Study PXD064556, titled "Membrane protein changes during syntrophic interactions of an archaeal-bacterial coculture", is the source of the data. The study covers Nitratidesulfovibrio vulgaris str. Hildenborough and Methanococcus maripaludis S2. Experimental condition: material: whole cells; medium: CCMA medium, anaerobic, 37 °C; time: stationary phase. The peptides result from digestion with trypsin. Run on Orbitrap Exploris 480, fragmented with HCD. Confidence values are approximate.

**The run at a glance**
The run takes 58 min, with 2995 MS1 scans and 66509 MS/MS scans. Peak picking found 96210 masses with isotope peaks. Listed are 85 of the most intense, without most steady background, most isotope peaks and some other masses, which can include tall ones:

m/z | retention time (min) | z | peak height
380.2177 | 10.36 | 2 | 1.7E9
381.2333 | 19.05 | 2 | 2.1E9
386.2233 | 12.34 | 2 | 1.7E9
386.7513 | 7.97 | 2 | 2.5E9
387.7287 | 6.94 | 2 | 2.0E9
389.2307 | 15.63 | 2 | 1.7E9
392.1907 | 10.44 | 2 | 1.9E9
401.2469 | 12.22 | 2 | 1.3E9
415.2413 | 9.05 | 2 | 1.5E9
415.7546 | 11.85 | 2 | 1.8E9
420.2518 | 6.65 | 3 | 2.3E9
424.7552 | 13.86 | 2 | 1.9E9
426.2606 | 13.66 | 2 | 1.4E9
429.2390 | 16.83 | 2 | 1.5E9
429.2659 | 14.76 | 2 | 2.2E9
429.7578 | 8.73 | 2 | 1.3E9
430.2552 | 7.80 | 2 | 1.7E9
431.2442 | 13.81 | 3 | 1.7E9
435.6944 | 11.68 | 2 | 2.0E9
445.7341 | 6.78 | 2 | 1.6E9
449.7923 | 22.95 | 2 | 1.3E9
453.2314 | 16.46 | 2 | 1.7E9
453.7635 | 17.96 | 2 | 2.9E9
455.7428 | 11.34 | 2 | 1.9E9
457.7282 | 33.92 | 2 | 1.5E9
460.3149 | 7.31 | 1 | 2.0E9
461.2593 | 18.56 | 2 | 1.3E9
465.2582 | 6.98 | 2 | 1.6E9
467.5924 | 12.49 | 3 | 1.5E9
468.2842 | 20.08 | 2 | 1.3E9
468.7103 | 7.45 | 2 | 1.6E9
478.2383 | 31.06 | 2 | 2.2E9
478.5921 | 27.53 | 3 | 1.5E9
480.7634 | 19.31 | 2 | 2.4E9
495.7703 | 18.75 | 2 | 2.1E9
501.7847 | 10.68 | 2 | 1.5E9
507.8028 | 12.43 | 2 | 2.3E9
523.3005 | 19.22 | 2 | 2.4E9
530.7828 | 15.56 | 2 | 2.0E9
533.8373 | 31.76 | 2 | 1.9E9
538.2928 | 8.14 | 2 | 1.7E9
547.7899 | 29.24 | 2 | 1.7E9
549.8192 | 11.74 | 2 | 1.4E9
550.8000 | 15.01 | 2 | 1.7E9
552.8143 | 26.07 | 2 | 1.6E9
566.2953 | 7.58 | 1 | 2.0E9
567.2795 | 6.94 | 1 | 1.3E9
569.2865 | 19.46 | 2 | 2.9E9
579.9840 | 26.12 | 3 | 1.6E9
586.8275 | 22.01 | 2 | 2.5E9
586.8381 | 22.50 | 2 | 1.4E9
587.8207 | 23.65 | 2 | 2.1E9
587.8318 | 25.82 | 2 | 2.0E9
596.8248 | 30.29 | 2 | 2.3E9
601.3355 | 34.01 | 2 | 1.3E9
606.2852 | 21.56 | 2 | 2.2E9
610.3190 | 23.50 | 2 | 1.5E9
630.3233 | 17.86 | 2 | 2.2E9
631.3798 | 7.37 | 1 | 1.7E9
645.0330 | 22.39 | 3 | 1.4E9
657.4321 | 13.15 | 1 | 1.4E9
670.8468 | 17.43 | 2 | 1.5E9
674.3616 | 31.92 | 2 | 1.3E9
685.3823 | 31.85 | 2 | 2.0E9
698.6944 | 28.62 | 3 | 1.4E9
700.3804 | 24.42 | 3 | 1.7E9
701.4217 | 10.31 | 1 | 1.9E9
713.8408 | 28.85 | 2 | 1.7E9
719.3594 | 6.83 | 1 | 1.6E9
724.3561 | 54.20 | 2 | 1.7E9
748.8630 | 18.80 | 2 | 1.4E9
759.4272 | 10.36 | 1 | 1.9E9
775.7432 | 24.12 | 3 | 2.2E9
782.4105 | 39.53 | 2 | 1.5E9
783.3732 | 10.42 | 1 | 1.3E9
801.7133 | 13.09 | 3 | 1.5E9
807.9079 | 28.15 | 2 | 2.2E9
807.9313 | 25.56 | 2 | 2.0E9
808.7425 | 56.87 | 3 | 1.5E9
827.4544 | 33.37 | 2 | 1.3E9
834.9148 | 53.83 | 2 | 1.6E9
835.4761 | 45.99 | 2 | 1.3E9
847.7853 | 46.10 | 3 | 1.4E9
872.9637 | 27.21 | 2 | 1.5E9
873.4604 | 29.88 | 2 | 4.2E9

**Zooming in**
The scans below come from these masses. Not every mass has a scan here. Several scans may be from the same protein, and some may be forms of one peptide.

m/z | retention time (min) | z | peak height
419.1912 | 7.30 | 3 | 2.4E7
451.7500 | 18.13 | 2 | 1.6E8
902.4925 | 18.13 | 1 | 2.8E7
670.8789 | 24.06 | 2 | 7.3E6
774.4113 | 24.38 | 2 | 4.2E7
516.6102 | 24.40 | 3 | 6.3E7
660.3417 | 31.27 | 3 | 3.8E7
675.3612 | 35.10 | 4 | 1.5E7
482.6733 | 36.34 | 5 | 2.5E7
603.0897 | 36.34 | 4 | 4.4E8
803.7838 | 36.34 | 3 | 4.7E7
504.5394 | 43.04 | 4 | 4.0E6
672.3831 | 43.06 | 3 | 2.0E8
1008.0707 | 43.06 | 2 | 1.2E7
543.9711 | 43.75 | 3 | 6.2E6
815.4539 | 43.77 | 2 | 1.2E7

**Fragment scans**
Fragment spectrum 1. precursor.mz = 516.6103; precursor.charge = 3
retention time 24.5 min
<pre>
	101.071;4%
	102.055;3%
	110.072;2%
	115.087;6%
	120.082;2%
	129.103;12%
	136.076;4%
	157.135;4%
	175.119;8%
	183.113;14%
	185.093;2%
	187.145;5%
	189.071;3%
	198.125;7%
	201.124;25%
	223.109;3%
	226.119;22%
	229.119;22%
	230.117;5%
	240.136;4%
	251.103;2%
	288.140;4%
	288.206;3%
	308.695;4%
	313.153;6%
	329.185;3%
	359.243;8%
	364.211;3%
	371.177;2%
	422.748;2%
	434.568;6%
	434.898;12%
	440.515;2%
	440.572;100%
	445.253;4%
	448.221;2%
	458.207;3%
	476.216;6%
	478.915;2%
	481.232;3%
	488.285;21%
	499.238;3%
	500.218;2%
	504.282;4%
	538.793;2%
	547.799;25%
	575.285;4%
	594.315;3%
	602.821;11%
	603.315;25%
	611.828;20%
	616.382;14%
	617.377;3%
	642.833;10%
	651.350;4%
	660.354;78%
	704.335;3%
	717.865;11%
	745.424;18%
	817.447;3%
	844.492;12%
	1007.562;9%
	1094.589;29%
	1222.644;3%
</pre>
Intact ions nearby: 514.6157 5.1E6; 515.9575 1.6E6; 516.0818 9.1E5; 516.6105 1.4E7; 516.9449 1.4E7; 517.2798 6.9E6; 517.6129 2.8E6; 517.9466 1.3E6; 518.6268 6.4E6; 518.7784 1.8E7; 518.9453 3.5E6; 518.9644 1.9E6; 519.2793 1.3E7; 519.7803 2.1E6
Possible sequences:
1) LDPQSYVEKEAIR	very strong
Source protein: Fructose-1,6-bisphosphatase (glpX, Q72BU5, Nitratidesulfovibrio vulgaris)
Assignments:
175.119,y1
288.206,y2
359.243,y3
488.285,y4
616.382,y5
308.695,y5++
745.424,y6
844.492,y7
422.748,y7++
1007.562,y8
504.282,y8++
1094.589,y9
547.799,y9++
1222.644,y10
611.828,y10++
660.354,y11++
440.572,y11+++
717.865,y12++
478.915,y12+++
229.119,b2
704.335,b6
364.211,y6-H2O++
538.793,y9-H2O++
602.821,y10-H2O++
603.315,y10-NH3++
651.350,y11-H2O++
201.124,a2
198.125,int. PQ-CO
223.109,int. SY-CO
226.119,int. PQ
251.103,int. SY
313.153,int. PQS
329.185,int. KEA
476.216,int. PQSY
575.285,int. PQSYV
101.071,immonium Q
102.055,immonium E
136.076,immonium Y

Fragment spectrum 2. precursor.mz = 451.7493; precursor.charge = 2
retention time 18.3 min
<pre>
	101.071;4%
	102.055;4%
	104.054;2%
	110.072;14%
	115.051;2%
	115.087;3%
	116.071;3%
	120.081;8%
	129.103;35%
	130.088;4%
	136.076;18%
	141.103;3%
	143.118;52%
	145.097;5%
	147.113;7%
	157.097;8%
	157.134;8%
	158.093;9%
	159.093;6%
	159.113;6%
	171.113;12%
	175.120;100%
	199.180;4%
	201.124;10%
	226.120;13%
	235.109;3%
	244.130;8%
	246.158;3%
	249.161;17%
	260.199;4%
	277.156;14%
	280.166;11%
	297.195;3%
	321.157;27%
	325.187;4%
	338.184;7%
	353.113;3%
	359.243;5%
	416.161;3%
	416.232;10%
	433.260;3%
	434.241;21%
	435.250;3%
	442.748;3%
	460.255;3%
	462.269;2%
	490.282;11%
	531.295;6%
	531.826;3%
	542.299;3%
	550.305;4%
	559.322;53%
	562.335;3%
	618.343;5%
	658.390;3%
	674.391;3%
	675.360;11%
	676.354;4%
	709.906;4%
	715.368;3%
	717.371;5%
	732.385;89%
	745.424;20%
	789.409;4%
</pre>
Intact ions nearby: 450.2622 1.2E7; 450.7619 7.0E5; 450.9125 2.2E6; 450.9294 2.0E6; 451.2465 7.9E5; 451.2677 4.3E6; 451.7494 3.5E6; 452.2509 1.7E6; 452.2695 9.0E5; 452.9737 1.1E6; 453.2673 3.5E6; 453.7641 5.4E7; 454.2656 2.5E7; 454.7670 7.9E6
Possible sequences:
1) GIGGQMLAR	very strong
Source protein: Fructose-1,6-bisphosphatase (glpX, Q72BU5, Nitratidesulfovibrio vulgaris)
Assignments:
175.120,y1
246.158,y2
359.243,y3
490.282,y4
618.343,y5
675.360,y6
338.184,y6++
732.385,y7
171.113,b2
158.093,y1-NH3
715.368,y7-NH3
143.118,a2
442.748,prec-H2O++
115.051,int. GG
101.071,immonium Q
104.054,immonium M
Further peaks fit a co-eluting peptide: GVSVPSISR (2+, m/z 451.26): b2 157.097, b3 244.130, y4 462.269, y5 559.322, y6 658.390, y7 745.424

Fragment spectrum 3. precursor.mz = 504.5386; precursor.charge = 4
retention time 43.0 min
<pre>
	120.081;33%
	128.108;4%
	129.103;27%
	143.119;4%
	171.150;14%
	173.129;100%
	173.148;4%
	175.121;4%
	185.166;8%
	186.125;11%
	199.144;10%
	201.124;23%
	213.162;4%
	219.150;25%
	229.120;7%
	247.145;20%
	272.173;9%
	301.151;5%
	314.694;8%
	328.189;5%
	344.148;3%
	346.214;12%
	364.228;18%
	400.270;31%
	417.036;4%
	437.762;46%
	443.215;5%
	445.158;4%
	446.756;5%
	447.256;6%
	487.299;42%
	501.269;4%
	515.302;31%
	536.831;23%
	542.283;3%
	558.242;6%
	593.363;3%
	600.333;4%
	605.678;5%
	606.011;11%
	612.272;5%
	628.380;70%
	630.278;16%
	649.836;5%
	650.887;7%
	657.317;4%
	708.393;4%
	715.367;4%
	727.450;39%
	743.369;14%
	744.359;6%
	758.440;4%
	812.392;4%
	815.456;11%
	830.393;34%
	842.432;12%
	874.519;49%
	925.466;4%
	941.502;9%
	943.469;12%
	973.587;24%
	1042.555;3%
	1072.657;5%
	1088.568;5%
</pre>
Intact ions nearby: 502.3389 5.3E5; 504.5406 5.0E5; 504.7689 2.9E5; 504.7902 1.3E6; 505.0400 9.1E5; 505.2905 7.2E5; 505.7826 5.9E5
Possible sequences:
1) SLGKDVDDLVVFVLDKPR	very strong
Source protein: Fructose-1,6-bisphosphatase (glpX, Q72BU5, Nitratidesulfovibrio vulgaris)
Assignments:
175.121,y1
272.173,y2
400.270,y3
515.302,y4
628.380,y5
314.694,y5++
727.450,y6
364.228,y6++
874.519,y7
437.762,y7++
973.587,y8
487.299,y8++
1072.657,y9
536.831,y9++
650.887,y11++
708.393,y12++
815.456,y14++
605.678,y16+++
201.124,b2
501.269,b5
600.333,b6
715.367,b7
830.393,b8
943.469,b9
1042.555,b10
812.392,b8-H2O
925.466,b9-H2O
173.129,a2
171.150,int. VV-CO
185.166,int. LV-CO
186.125,int. GK
199.144,int. VV
213.162,int. LV
219.150,int. VF-CO
229.120,int. DL
247.145,int. VF
301.151,int. GKD
328.189,int. DLV
344.148,int. DDL
346.214,int. VVF
443.215,int. VDDL
445.158,int. DVDD
120.081,immonium F
606.011,y16+++ iso1

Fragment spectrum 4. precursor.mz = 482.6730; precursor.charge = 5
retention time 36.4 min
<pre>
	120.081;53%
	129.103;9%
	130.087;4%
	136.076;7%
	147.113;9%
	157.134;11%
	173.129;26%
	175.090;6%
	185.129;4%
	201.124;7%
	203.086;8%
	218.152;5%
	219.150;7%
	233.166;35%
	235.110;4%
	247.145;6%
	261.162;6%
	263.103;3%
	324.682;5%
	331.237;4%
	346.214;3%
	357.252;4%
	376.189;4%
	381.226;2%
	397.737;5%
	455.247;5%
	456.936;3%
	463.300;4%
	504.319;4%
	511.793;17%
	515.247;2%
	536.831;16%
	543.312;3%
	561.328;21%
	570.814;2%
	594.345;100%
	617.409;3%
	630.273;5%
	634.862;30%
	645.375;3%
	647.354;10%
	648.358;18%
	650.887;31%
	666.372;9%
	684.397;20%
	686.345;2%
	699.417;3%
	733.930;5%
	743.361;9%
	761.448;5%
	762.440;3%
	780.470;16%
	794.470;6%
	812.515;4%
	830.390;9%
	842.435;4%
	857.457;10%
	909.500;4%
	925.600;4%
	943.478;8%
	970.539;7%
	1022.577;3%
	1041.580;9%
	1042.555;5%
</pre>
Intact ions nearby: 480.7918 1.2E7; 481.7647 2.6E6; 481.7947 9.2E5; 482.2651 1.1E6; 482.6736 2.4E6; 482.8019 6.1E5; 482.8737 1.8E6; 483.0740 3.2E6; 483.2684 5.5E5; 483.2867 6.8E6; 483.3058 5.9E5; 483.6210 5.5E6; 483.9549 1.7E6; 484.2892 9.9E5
Against scan 3, this peptide measures about 394.20 Da heavier. Recurring here: scan 3's b2, b8, b9 and b10. Shifted by that mass, divided by the ion's charge: that scan's y2 to 666.372 (y5 here), y3 to 794.470 (y6 here), y4 to 909.500 (y7 here), y5 to 1022.577 (y8 here), y5++ to 511.793 (y8++ here).
Possible sequences:
1) SLGKDVDDLVVFVLDKPRHEK	very strong
Source protein: Fructose-1,6-bisphosphatase (glpX, Q72BU5, Nitratidesulfovibrio vulgaris)
Assignments:
147.113,y1
666.372,y5
794.470,y6
397.737,y6++
909.500,y7
455.247,y7++
1022.577,y8
511.793,y8++
561.328,y9++
634.862,y10++
684.397,y11++
733.930,y12++
201.124,b2
830.390,b8
943.478,b9
1042.555,b10
129.103,y1-H2O
130.087,y1-NH3
648.358,y5-H2O
324.682,y5-H2O++
173.129,a2
219.150,int. VF-CO
247.145,int. VF
346.214,int. VVF
120.081,immonium F
Further peaks fit a co-eluting peptide: FIDFLLRPDIAK (3+, m/z 483.29): y2 218.152, b2 261.162, y3 331.237, b3 376.189, y5 543.312, y6 699.417

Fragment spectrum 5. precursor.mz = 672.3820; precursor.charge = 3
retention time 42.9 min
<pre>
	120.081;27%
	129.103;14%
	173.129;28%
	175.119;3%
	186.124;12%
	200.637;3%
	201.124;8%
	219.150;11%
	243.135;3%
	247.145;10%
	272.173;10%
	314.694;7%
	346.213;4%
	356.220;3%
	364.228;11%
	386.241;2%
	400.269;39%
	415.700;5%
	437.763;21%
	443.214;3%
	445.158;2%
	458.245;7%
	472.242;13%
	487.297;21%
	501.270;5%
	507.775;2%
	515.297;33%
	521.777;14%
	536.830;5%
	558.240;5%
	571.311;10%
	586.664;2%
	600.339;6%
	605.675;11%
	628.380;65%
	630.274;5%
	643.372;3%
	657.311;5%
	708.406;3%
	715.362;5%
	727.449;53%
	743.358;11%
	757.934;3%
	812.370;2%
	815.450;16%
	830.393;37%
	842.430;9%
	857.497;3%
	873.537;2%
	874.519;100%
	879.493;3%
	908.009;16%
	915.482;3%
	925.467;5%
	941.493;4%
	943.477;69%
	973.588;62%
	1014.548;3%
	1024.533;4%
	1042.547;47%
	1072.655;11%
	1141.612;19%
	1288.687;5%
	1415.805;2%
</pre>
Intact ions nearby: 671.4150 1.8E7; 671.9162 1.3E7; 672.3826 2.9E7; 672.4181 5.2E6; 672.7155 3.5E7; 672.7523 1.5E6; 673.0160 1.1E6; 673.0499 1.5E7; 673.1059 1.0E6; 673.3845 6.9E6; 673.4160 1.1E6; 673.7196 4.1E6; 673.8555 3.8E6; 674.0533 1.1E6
Same neutral mass as scan 3, at another charge and at about the same time. Shared peaks include scan 3's y7++, y8, y8++, y9, y9++, y12++, y14++ and y16+++.
Possible sequences:
1) SLGKDVDDLVVFVLDKPR	very strong
Source protein: Fructose-1,6-bisphosphatase (glpX, Q72BU5, Nitratidesulfovibrio vulgaris)
Assignments:
175.119,y1
272.173,y2
400.269,y3
200.637,y3++
515.297,y4
628.380,y5
314.694,y5++
727.449,y6
364.228,y6++
874.519,y7
437.763,y7++
973.588,y8
487.297,y8++
1072.655,y9
536.830,y9++
1415.805,y12
708.406,y12++
757.934,y13++
815.450,y14++
879.493,y15++
586.664,y15+++
908.009,y16++
605.675,y16+++
643.372,y17+++
201.124,b2
386.241,b4
501.270,b5
600.339,b6
715.362,b7
830.393,b8
415.700,b8++
943.477,b9
472.242,b9++
1042.547,b10
521.777,b10++
1141.612,b11
571.311,b11++
1288.687,b12
857.497,y7-NH3
925.467,b9-H2O
1024.533,b10-H2O
173.129,a2
915.482,a9
1014.548,a10
186.124,int. GK
219.150,int. VF-CO
247.145,int. VF
346.213,int. VVF
443.214,int. VDDL
445.158,int. DVDD
120.081,immonium F

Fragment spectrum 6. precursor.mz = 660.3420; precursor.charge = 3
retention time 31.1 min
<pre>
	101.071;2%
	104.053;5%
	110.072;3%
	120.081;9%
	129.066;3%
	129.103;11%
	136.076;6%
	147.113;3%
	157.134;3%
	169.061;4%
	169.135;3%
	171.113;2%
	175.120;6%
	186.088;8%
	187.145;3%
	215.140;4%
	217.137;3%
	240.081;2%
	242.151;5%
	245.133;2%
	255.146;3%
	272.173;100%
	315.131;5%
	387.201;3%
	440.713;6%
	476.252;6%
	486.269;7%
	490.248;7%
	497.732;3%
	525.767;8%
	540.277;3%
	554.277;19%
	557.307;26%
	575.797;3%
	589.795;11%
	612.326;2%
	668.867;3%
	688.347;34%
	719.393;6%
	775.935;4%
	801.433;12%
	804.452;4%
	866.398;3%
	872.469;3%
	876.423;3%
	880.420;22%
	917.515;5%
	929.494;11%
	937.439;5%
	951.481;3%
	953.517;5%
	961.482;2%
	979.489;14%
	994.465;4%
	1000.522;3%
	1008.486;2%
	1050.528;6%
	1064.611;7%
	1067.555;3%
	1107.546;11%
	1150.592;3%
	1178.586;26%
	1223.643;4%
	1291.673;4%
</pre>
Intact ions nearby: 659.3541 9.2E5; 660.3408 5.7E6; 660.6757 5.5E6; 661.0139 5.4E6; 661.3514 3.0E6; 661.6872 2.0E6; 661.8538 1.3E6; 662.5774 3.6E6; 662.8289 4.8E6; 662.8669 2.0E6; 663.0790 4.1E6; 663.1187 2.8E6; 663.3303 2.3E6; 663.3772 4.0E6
Possible sequences:
1) IQLHTDGDVAGALMAVDPR	very strong
Source protein: Fructose-1,6-bisphosphatase (glpX, Q72BU5, Nitratidesulfovibrio vulgaris)
Assignments:
175.120,y1
272.173,y2
387.201,y3
486.269,y4
557.307,y5
688.347,y6
801.433,y7
872.469,y8
929.494,y9
1000.522,y10
242.151,b2
880.420,b8
440.713,b8++
979.489,b9
490.248,b9++
1050.528,b10
525.767,b10++
1107.546,b11
554.277,b11++
1178.586,b12
589.795,b12++
1291.673,b13
255.146,y2-NH3
540.277,y5-NH3
961.482,b9-H2O
1150.592,a12
129.066,int. AG
171.113,int. VA
217.137,int. LM-CO
245.133,int. LM
101.071,immonium Q
104.053,immonium M
110.072,immonium H

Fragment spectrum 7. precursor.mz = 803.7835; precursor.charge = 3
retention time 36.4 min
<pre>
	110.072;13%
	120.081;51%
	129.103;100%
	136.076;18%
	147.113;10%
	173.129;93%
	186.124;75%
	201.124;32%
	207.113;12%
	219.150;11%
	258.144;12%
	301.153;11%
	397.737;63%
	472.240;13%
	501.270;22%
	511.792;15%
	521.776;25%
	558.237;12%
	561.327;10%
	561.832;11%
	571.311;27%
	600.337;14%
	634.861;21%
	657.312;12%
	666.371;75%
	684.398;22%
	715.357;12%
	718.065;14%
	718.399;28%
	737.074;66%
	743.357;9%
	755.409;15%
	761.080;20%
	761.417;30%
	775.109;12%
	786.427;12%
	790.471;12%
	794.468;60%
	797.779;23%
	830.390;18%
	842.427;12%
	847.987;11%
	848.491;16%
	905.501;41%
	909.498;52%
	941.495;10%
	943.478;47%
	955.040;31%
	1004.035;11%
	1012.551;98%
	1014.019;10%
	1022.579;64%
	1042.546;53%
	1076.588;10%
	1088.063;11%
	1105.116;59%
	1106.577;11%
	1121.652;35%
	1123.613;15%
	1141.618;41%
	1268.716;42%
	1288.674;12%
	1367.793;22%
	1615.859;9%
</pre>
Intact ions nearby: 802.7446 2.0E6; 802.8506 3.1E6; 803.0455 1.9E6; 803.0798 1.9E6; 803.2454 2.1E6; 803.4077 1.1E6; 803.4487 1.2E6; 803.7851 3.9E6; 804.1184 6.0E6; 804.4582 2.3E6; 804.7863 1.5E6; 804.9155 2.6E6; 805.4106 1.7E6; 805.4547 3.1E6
The same neutral mass as scan 4, at another charge and at about the same time. The peaks in common include scan 4's y6, y6++, y7, y8, y8++, y9++, y10++ and y11++.
Possible sequences:
1) SLGKDVDDLVVFVLDKPRHEK	very strong
Source protein: Fructose-1,6-bisphosphatase (glpX, Q72BU5, Nitratidesulfovibrio vulgaris)
Assignments:
147.113,y1
207.113,y3++
666.371,y5
794.468,y6
397.737,y6++
909.498,y7
1022.579,y8
511.792,y8++
1121.652,y9
561.327,y9++
1268.716,y10
634.861,y10++
1367.793,y11
684.398,y11++
790.471,y13++
847.987,y14++
905.501,y15++
955.040,y16++
1012.551,y17++
1076.588,y18++
718.065,y18+++
1105.116,y19++
737.074,y19+++
201.124,b2
258.144,b3
501.270,b5
600.337,b6
715.357,b7
830.390,b8
943.478,b9
472.240,b9++
1042.546,b10
521.776,b10++
1141.618,b11
571.311,b11++
1288.674,b12
1615.859,b15
129.103,y1-H2O
1004.035,y17-NH3++
1123.613,b11-H2O
173.129,a2
797.779,prec-H2O+++
186.124,int. GK
301.153,int. GKD
110.072,immonium H
120.081,immonium F
561.832,y9++ iso1
718.399,y18+++ iso1
848.491,y14++ iso1

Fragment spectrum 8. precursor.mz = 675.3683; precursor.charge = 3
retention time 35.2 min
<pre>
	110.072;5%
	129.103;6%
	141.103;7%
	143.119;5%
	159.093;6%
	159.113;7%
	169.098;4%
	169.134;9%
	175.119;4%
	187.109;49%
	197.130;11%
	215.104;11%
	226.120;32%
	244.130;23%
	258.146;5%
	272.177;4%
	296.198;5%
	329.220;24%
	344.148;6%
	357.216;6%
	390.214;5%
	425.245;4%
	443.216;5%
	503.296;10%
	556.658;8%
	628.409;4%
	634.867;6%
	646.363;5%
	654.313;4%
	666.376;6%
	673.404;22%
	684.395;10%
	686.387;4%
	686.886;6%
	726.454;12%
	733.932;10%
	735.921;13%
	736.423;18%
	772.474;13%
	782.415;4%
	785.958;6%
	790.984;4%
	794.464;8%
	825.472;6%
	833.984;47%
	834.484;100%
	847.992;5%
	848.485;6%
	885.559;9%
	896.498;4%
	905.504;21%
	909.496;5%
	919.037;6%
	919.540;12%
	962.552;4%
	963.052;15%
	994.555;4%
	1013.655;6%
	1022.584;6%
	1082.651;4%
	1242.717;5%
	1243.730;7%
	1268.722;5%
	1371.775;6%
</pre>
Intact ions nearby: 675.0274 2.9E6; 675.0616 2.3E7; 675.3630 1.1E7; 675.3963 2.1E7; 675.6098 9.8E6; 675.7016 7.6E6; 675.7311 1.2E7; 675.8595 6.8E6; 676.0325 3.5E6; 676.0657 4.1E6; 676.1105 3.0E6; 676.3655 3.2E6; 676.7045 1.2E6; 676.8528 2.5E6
Relative to scan 4, the neutral mass is about 385.25 Da lighter. Shared peaks include scan 4's y5, y6, y7, y8, y10++, y11++ and y12++.
Possible sequences:
1) DVDDLVVFVLDKPRHEK	very strong
Source protein: Fructose-1,6-bisphosphatase (glpX, Q72BU5, Nitratidesulfovibrio vulgaris)
Assignments:
666.376,y5
794.464,y6
909.496,y7
1022.584,y8
1268.722,y10
634.867,y10++
684.395,y11++
733.932,y12++
847.992,y14++
905.504,y15++
215.104,b2
129.103,y1-H2O
258.146,y2-H2O
896.498,y15-H2O++
187.109,a2
344.148,int. DDL
443.216,int. VDDL
110.072,immonium H
Further peaks fit a co-eluting peptide: VSGLPVVENDKLVGILTNR (3+, m/z 675.06): y1 175.119, b3 244.130, b4 357.216, y3 390.214, y4 503.296, y6 673.404, y7 772.474, y8 885.559, y9 1013.655, y12 1371.775

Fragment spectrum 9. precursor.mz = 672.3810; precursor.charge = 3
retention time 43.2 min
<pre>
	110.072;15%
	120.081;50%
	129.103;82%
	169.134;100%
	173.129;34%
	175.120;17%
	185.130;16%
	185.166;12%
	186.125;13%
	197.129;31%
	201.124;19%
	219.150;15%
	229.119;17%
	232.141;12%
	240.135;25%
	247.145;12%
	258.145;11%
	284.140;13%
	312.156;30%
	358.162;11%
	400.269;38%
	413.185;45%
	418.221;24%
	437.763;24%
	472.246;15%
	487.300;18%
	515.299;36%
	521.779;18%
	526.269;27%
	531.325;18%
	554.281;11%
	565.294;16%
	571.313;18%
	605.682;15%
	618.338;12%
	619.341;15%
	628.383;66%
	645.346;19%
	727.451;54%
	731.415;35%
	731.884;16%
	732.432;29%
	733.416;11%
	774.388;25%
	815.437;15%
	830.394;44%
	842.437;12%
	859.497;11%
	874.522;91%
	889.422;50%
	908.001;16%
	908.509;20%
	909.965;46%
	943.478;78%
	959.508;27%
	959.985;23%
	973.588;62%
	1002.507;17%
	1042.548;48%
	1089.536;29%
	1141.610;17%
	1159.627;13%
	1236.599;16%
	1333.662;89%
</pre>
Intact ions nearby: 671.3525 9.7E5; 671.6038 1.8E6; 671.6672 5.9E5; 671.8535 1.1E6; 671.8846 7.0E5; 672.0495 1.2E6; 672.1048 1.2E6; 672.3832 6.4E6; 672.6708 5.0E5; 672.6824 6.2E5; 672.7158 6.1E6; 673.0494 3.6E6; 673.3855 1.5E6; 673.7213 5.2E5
Same precursor as scan 5 and at about the same time. Shared peaks include that scan's y4, y5, y6, y7, y7++, y8, y8++ and y16++.
Possible sequences:
1) SLGKDVDDLVVFVLDKPR	very strong
Source protein: Fructose-1,6-bisphosphatase (glpX, Q72BU5, Nitratidesulfovibrio vulgaris)
Assignments:
175.120,y1
400.269,y3
515.299,y4
628.383,y5
727.451,y6
874.522,y7
437.763,y7++
973.588,y8
487.300,y8++
908.001,y16++
201.124,b2
258.145,b3
830.394,b8
943.478,b9
472.246,b9++
1042.548,b10
521.779,b10++
1141.610,b11
571.313,b11++
240.135,b3-H2O
173.129,a2
186.125,int. GK
219.150,int. VF-CO
229.119,int. DL
247.145,int. VF
120.081,immonium F
908.509,y16++ iso1

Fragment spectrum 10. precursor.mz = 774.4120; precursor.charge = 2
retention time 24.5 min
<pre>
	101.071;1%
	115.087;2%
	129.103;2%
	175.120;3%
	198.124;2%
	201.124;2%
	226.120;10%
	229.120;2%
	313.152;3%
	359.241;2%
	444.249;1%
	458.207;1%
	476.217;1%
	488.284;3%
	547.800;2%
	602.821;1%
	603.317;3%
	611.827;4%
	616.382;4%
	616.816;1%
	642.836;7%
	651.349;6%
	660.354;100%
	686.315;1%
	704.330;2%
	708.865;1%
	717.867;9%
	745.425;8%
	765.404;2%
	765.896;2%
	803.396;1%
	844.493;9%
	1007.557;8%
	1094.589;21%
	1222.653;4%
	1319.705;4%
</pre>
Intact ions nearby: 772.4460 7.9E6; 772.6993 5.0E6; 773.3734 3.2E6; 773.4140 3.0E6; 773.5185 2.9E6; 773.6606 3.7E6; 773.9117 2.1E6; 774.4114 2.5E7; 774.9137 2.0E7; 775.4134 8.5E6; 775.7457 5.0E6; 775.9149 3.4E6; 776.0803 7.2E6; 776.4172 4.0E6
The same neutral mass as scan 1, in a different charge state and at about the same time. The peaks in common include scan 1's y7, y8, y9, y9++, y10, y10++, y11++ and y12++.
Possible sequences:
1) LDPQSYVEKEAIR	very strong
Source protein: Fructose-1,6-bisphosphatase (glpX, Q72BU5, Nitratidesulfovibrio vulgaris)
Assignments:
175.120,y1
359.241,y3
488.284,y4
616.382,y5
745.425,y6
844.493,y7
1007.557,y8
1094.589,y9
547.800,y9++
1222.653,y10
611.827,y10++
1319.705,y11
660.354,y11++
717.867,y12++
229.120,b2
704.330,b6
803.396,b7
602.821,y10-H2O++
603.317,y10-NH3++
651.349,y11-H2O++
708.865,y12-H2O++
686.315,b6-H2O
201.124,a2
765.404,prec-H2O++
765.896,prec-NH3++
198.124,int. PQ-CO
226.120,int. PQ
313.152,int. PQS
476.217,int. PQSY
101.071,immonium Q

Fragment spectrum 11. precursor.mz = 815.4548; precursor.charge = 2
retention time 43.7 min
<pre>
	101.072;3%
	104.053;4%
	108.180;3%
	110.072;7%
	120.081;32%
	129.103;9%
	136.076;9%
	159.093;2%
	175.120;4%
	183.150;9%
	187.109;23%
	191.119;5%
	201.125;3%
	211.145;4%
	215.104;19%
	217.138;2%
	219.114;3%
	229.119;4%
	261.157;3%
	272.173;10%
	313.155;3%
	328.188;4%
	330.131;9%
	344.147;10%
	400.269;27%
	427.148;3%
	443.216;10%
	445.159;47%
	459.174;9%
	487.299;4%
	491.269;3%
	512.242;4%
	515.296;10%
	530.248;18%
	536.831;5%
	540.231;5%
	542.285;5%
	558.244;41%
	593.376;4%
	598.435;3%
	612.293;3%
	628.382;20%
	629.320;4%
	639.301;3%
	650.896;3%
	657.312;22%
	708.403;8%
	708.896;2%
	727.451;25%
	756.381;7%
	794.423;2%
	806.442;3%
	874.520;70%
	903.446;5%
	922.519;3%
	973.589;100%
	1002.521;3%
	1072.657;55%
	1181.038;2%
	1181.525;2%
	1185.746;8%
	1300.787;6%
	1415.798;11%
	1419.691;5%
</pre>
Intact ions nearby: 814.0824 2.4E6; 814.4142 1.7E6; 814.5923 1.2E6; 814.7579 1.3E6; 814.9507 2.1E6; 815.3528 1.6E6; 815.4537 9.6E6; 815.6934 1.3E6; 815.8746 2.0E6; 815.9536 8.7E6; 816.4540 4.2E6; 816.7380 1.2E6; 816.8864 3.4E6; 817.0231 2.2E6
Against scan 9, this peptide measures about 385.23 Da lighter. The peaks in common include that scan's y1, y3, y4, y5, y6, y7, y8 and y8++. Shifted by that mass: that scan's b8 to 445.159 (b4 here), b9 to 558.244 (b5 here), b10 to 657.312 (b6 here), b11 to 756.381 (b7 here).
Possible sequences:
1) DVDDLVVFVLDKPR	very strong
Source protein: Fructose-1,6-bisphosphatase (glpX, Q72BU5, Nitratidesulfovibrio vulgaris)
Assignments:
175.120,y1
272.173,y2
400.269,y3
515.296,y4
628.382,y5
727.451,y6
874.520,y7
973.589,y8
487.299,y8++
1072.657,y9
536.831,y9++
1185.746,y10
593.376,y10++
1415.798,y12
708.403,y12++
215.104,b2
330.131,b3
445.159,b4
558.244,b5
657.312,b6
756.381,b7
903.446,b8
1002.521,b9
427.148,b4-H2O
540.231,b5-H2O
639.301,b6-H2O
187.109,a2
530.248,a5
629.320,a6
806.442,prec-H2O++
201.125,int. DL-CO
229.119,int. DL
328.188,int. DLV
344.147,int. DDL
443.216,int. VDDL
120.081,immonium F

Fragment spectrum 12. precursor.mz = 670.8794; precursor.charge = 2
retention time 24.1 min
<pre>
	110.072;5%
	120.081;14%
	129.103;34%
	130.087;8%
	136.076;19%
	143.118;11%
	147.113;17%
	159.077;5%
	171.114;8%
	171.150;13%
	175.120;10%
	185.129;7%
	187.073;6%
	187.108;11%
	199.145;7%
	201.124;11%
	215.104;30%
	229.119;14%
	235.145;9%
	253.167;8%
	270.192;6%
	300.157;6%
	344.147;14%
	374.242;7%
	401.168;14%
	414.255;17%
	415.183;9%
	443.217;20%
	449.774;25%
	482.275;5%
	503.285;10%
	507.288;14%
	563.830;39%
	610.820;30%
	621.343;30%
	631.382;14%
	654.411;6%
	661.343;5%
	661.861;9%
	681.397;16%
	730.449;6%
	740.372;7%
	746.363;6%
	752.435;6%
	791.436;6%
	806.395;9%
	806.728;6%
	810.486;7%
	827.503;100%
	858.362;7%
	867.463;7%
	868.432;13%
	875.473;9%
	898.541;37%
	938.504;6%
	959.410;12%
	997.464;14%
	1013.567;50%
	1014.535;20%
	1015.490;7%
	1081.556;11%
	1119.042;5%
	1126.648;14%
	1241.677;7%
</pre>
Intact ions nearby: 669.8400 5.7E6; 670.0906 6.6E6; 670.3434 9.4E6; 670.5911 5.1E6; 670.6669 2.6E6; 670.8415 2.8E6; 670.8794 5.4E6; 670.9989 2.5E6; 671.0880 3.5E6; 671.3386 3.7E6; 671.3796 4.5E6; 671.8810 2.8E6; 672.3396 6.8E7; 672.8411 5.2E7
Possible sequences:
1) VDIDAPVKENLK	very strong
Source protein: Fructose-1,6-bisphosphatase (glpX, Q72BU5, Nitratidesulfovibrio vulgaris)
Assignments:
147.113,y1
374.242,y3
503.285,y4
631.382,y5
730.449,y6
827.503,y7
414.255,y7++
898.541,y8
449.774,y8++
1013.567,y9
507.288,y9++
1126.648,y10
563.830,y10++
1241.677,y11
621.343,y11++
215.104,b2
443.217,b4
1081.556,b10
129.103,y1-H2O
130.087,y1-NH3
187.108,a2
159.077,int. DA-CO
187.073,int. DA
201.124,int. DI-CO
229.119,int. DI
300.157,int. IDA
344.147,int. DID
415.183,int. DIDA
681.397,int. PVKENL

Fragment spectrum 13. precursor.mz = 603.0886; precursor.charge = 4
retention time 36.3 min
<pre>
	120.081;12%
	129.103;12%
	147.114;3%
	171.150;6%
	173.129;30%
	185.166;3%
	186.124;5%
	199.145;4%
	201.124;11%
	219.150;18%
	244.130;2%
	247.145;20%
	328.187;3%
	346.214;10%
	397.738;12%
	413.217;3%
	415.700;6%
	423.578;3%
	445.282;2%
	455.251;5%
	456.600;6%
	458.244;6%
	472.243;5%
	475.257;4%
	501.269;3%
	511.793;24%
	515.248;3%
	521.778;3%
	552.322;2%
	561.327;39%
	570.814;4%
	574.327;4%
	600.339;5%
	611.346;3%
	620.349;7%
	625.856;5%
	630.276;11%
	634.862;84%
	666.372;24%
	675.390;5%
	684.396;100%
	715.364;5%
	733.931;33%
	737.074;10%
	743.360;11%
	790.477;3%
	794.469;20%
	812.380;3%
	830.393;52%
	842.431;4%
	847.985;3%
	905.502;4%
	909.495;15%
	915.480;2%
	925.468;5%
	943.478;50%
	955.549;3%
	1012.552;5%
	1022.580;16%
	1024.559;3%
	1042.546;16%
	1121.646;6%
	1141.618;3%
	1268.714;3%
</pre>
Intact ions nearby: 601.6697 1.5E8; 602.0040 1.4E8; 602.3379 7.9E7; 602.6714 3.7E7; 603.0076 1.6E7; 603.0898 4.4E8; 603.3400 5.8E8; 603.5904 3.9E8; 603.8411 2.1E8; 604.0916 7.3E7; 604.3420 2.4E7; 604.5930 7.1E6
The same neutral mass as scan 4, in a different charge state and at about the same time. Shared peaks include that scan's y7, y7++, y8, y8++, y9++, y10++, y11++ and y12++.
Possible sequences:
1) SLGKDVDDLVVFVLDKPRHEK	very strong
Source protein: Fructose-1,6-bisphosphatase (glpX, Q72BU5, Nitratidesulfovibrio vulgaris)
Assignments:
147.114,y1
413.217,y3
666.372,y5
794.469,y6
397.738,y6++
909.495,y7
455.251,y7++
1022.580,y8
511.793,y8++
1121.646,y9
561.327,y9++
1268.714,y10
634.862,y10++
423.578,y10+++
684.396,y11++
456.600,y11+++
733.931,y12++
790.477,y13++
847.985,y14++
905.502,y15++
1012.552,y17++
737.074,y19+++
201.124,b2
501.269,b5
600.339,b6
715.364,b7
830.393,b8
415.700,b8++
943.478,b9
472.243,b9++
1042.546,b10
521.778,b10++
1141.618,b11
129.103,y1-H2O
552.322,y9-H2O++
625.856,y10-H2O++
675.390,y11-H2O++
812.380,b8-H2O
925.468,b9-H2O
173.129,a2
915.480,a9
171.150,int. VV-CO
186.124,int. GK
199.145,int. VV
219.150,int. VF-CO
244.130,int. KD
247.145,int. VF
328.187,int. DLV
346.214,int. VVF
445.282,int. VVFV
475.257,int. FVLD
120.081,immonium F

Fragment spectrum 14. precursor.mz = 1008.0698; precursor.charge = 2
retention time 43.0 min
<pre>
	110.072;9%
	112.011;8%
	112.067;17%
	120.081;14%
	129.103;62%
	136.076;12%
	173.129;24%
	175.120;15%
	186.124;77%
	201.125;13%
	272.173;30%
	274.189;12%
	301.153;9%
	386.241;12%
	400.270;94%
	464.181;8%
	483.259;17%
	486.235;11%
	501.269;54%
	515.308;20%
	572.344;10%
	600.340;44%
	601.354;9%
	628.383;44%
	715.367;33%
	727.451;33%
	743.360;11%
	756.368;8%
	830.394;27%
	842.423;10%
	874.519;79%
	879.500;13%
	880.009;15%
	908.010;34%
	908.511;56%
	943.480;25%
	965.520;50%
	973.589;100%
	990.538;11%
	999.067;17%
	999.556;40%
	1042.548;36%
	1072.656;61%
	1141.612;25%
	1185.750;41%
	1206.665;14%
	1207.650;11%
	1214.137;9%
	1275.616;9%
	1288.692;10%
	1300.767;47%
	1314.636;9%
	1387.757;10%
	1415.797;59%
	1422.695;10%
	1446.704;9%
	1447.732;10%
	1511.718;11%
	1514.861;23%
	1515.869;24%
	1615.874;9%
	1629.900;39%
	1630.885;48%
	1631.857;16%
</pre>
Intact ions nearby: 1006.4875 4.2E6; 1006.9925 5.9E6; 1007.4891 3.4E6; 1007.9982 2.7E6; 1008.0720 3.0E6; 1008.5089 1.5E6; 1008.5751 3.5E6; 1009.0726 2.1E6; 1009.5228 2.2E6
The same neutral mass as scan 3, at another charge and at about the same time. The peaks in common include that scan's y1, y2, y3, y5, y6, y7, y8 and y9.
Possible sequences:
1) SLGKDVDDLVVFVLDKPR	very strong
Source protein: Fructose-1,6-bisphosphatase (glpX, Q72BU5, Nitratidesulfovibrio vulgaris)
Assignments:
175.120,y1
272.173,y2
400.270,y3
628.383,y5
727.451,y6
874.519,y7
973.589,y8
1072.656,y9
1185.750,y10
1300.767,y11
1415.797,y12
1514.861,y13
1629.900,y14
879.500,y15++
908.010,y16++
201.125,b2
386.241,b4
501.269,b5
600.340,b6
715.367,b7
830.394,b8
943.480,b9
1042.548,b10
1141.612,b11
1288.692,b12
1387.757,b13
1615.874,b15
483.259,b5-H2O
173.129,a2
572.344,a6
999.067,prec-H2O++
999.556,prec-NH3++
186.124,int. GK
301.153,int. GKD
120.081,immonium F
880.009,y15++ iso1
908.511,y16++ iso1
1515.869,y13 iso1

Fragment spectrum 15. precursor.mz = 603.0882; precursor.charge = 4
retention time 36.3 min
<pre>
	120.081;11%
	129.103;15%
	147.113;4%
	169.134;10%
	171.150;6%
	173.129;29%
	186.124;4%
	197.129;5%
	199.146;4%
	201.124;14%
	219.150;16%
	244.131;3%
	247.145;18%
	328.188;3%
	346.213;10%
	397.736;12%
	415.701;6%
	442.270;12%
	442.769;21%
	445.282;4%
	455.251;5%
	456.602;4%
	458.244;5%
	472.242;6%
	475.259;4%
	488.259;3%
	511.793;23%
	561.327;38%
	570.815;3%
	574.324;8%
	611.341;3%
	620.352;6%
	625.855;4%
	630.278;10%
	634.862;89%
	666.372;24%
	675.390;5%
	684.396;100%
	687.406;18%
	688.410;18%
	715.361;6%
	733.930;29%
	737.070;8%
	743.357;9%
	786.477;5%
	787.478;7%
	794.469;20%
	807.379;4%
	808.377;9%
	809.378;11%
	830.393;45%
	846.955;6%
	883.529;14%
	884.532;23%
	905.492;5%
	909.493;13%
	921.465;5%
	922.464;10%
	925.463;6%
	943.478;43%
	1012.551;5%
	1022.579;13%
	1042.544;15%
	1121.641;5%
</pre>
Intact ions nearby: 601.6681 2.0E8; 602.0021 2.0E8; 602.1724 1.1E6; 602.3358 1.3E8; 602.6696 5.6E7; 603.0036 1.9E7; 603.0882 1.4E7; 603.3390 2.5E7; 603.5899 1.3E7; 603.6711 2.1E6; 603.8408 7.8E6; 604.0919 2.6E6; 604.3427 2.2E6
The same precursor as scan 13 and at about the same time. Shared peaks include scan 13's y9++, y10++, y11++, y11+++, y12++, y15++, y17++ and y19+++.
Possible sequences:
1) SLGKDVDDLVVFVLDKPRHEK	very strong
Source protein: Fructose-1,6-bisphosphatase (glpX, Q72BU5, Nitratidesulfovibrio vulgaris)
Assignments:
147.113,y1
666.372,y5
794.469,y6
397.736,y6++
909.493,y7
455.251,y7++
1022.579,y8
511.793,y8++
1121.641,y9
561.327,y9++
634.862,y10++
684.396,y11++
456.602,y11+++
733.930,y12++
905.492,y15++
1012.551,y17++
737.070,y19+++
201.124,b2
715.361,b7
830.393,b8
415.701,b8++
943.478,b9
472.242,b9++
1042.544,b10
129.103,y1-H2O
625.855,y10-H2O++
675.390,y11-H2O++
925.463,b9-H2O
173.129,a2
171.150,int. VV-CO
186.124,int. GK
199.146,int. VV
219.150,int. VF-CO
244.131,int. KD
247.145,int. VF
328.188,int. DLV
346.213,int. VVF
475.259,int. FVLD
120.081,immonium F
Further peaks fit a co-eluting peptide: ISTMKDMLPVLEQVAK (3+, m/z 601.67): y4 445.282, y5 574.324, y6 687.406, y7 786.477, b7 807.379, y8 883.529

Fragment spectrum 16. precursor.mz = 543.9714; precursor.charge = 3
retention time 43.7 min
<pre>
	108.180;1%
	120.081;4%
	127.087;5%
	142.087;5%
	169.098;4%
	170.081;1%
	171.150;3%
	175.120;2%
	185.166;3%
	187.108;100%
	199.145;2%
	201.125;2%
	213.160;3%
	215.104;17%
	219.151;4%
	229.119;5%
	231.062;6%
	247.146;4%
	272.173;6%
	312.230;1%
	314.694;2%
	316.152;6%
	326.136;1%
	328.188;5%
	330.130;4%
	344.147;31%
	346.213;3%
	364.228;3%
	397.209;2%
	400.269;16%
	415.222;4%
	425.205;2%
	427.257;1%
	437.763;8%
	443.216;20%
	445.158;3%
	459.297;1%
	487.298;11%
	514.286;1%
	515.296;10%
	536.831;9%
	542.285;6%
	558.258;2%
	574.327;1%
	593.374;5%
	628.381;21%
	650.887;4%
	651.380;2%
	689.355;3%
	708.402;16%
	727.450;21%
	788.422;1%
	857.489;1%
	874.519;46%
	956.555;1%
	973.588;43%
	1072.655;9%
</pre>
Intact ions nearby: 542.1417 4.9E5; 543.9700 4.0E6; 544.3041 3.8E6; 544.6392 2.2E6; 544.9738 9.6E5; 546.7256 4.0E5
Same neutral mass as scan 11, at another charge and at about the same time. Shared peaks include that scan's y6, y7, y8, y8++, y9, y9++, y10++ and y12++.
Possible sequences:
1) DVDDLVVFVLDKPR	very strong
Source protein: Fructose-1,6-bisphosphatase (glpX, Q72BU5, Nitratidesulfovibrio vulgaris)
Assignments:
175.120,y1
272.173,y2
400.269,y3
515.296,y4
628.381,y5
314.694,y5++
727.450,y6
364.228,y6++
874.519,y7
437.763,y7++
973.588,y8
487.298,y8++
1072.655,y9
536.831,y9++
593.374,y10++
650.887,y11++
708.402,y12++
215.104,b2
330.130,b3
445.158,b4
857.489,y7-NH3
956.555,y8-NH3
187.108,a2
171.150,int. VV-CO
185.166,int. LV-CO
199.145,int. VV
201.125,int. DL-CO
213.160,int. LV
219.151,int. VF-CO
229.119,int. DL
231.062,int. DD
247.146,int. VF
312.230,int. LVV
328.188,int. DLV
344.147,int. DDL
346.213,int. VVF
427.257,int. DLVV
443.216,int. VDDL
459.297,int. LVVF
120.081,immonium F

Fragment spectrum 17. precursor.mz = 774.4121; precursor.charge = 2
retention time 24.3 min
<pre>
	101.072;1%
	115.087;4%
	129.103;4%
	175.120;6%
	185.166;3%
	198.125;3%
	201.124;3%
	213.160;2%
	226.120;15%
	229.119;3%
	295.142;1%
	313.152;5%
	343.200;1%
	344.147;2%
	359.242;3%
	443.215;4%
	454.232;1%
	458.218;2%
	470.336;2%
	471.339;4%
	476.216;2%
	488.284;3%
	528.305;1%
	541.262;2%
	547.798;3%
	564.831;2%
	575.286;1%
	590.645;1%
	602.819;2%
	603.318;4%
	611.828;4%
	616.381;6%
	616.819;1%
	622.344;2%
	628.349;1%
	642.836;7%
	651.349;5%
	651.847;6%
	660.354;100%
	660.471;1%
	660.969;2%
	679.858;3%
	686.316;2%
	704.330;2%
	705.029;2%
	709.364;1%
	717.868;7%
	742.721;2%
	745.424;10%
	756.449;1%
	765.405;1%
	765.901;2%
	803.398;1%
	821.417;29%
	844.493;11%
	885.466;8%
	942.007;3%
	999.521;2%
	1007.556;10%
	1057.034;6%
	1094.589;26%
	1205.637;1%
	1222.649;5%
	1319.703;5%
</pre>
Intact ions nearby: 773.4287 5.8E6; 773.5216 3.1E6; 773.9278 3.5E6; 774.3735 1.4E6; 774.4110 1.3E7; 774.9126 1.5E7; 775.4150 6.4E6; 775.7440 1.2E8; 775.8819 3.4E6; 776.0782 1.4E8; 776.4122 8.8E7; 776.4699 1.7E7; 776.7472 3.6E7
Same precursor as scan 10 and at about the same time. Recurring here: scan 10's y8, y9, y9++, y10, y10++, y11, y11++ and y12++.
Possible sequences:
1) LDPQSYVEKEAIR	very strong
Source protein: Fructose-1,6-bisphosphatase (glpX, Q72BU5, Nitratidesulfovibrio vulgaris)
Assignments:
175.120,y1
359.242,y3
488.284,y4
616.381,y5
745.424,y6
844.493,y7
1007.556,y8
1094.589,y9
547.798,y9++
1222.649,y10
611.828,y10++
1319.703,y11
660.354,y11++
717.868,y12++
229.119,b2
454.232,b4
541.262,b5
704.330,b6
803.398,b7
602.819,y10-H2O++
603.318,y10-NH3++
651.349,y11-H2O++
651.847,y11-NH3++
686.316,b6-H2O
201.124,a2
765.405,prec-H2O++
765.901,prec-NH3++
198.125,int. PQ-CO
226.120,int. PQ
295.142,int. PQS-H2O
313.152,int. PQS
476.216,int. PQSY
575.286,int. PQSYV
101.072,immonium Q

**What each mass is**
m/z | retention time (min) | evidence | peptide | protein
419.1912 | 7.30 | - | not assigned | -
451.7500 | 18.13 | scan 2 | GIGGQMLAR | glpX
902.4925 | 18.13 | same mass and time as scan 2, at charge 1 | GIGGQMLAR | glpX
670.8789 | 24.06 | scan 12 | VDIDAPVKENLK | glpX
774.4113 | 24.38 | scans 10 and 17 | LDPQSYVEKEAIR | glpX
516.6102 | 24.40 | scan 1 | LDPQSYVEKEAIR | glpX
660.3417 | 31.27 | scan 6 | IQLHTDGDVAGALMAVDPR | glpX
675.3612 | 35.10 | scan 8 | DVDDLVVFVLDKPRHEK | glpX
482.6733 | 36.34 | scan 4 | SLGKDVDDLVVFVLDKPRHEK | glpX
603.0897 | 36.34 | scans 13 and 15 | SLGKDVDDLVVFVLDKPRHEK | glpX
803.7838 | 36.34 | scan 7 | SLGKDVDDLVVFVLDKPRHEK | glpX
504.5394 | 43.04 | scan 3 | SLGKDVDDLVVFVLDKPR | glpX
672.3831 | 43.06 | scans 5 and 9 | SLGKDVDDLVVFVLDKPR | glpX
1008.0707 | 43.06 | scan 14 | SLGKDVDDLVVFVLDKPR | glpX
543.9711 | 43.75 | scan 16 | DVDDLVVFVLDKPR | glpX
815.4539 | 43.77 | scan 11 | DVDDLVVFVLDKPR | glpX

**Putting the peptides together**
- Scans 1, 2, 3, 4, 5, 6, 7, 8, 9, 10, 11, 12, 13, 14, 15, 16 and 17: 8 peptides of Fructose-1,6-bisphosphatase (glpX, Q72BU5, Nitratidesulfovibrio vulgaris). These scans cover residues 137-148, 153-173, 185-203 and 227-248 of its 327 residues.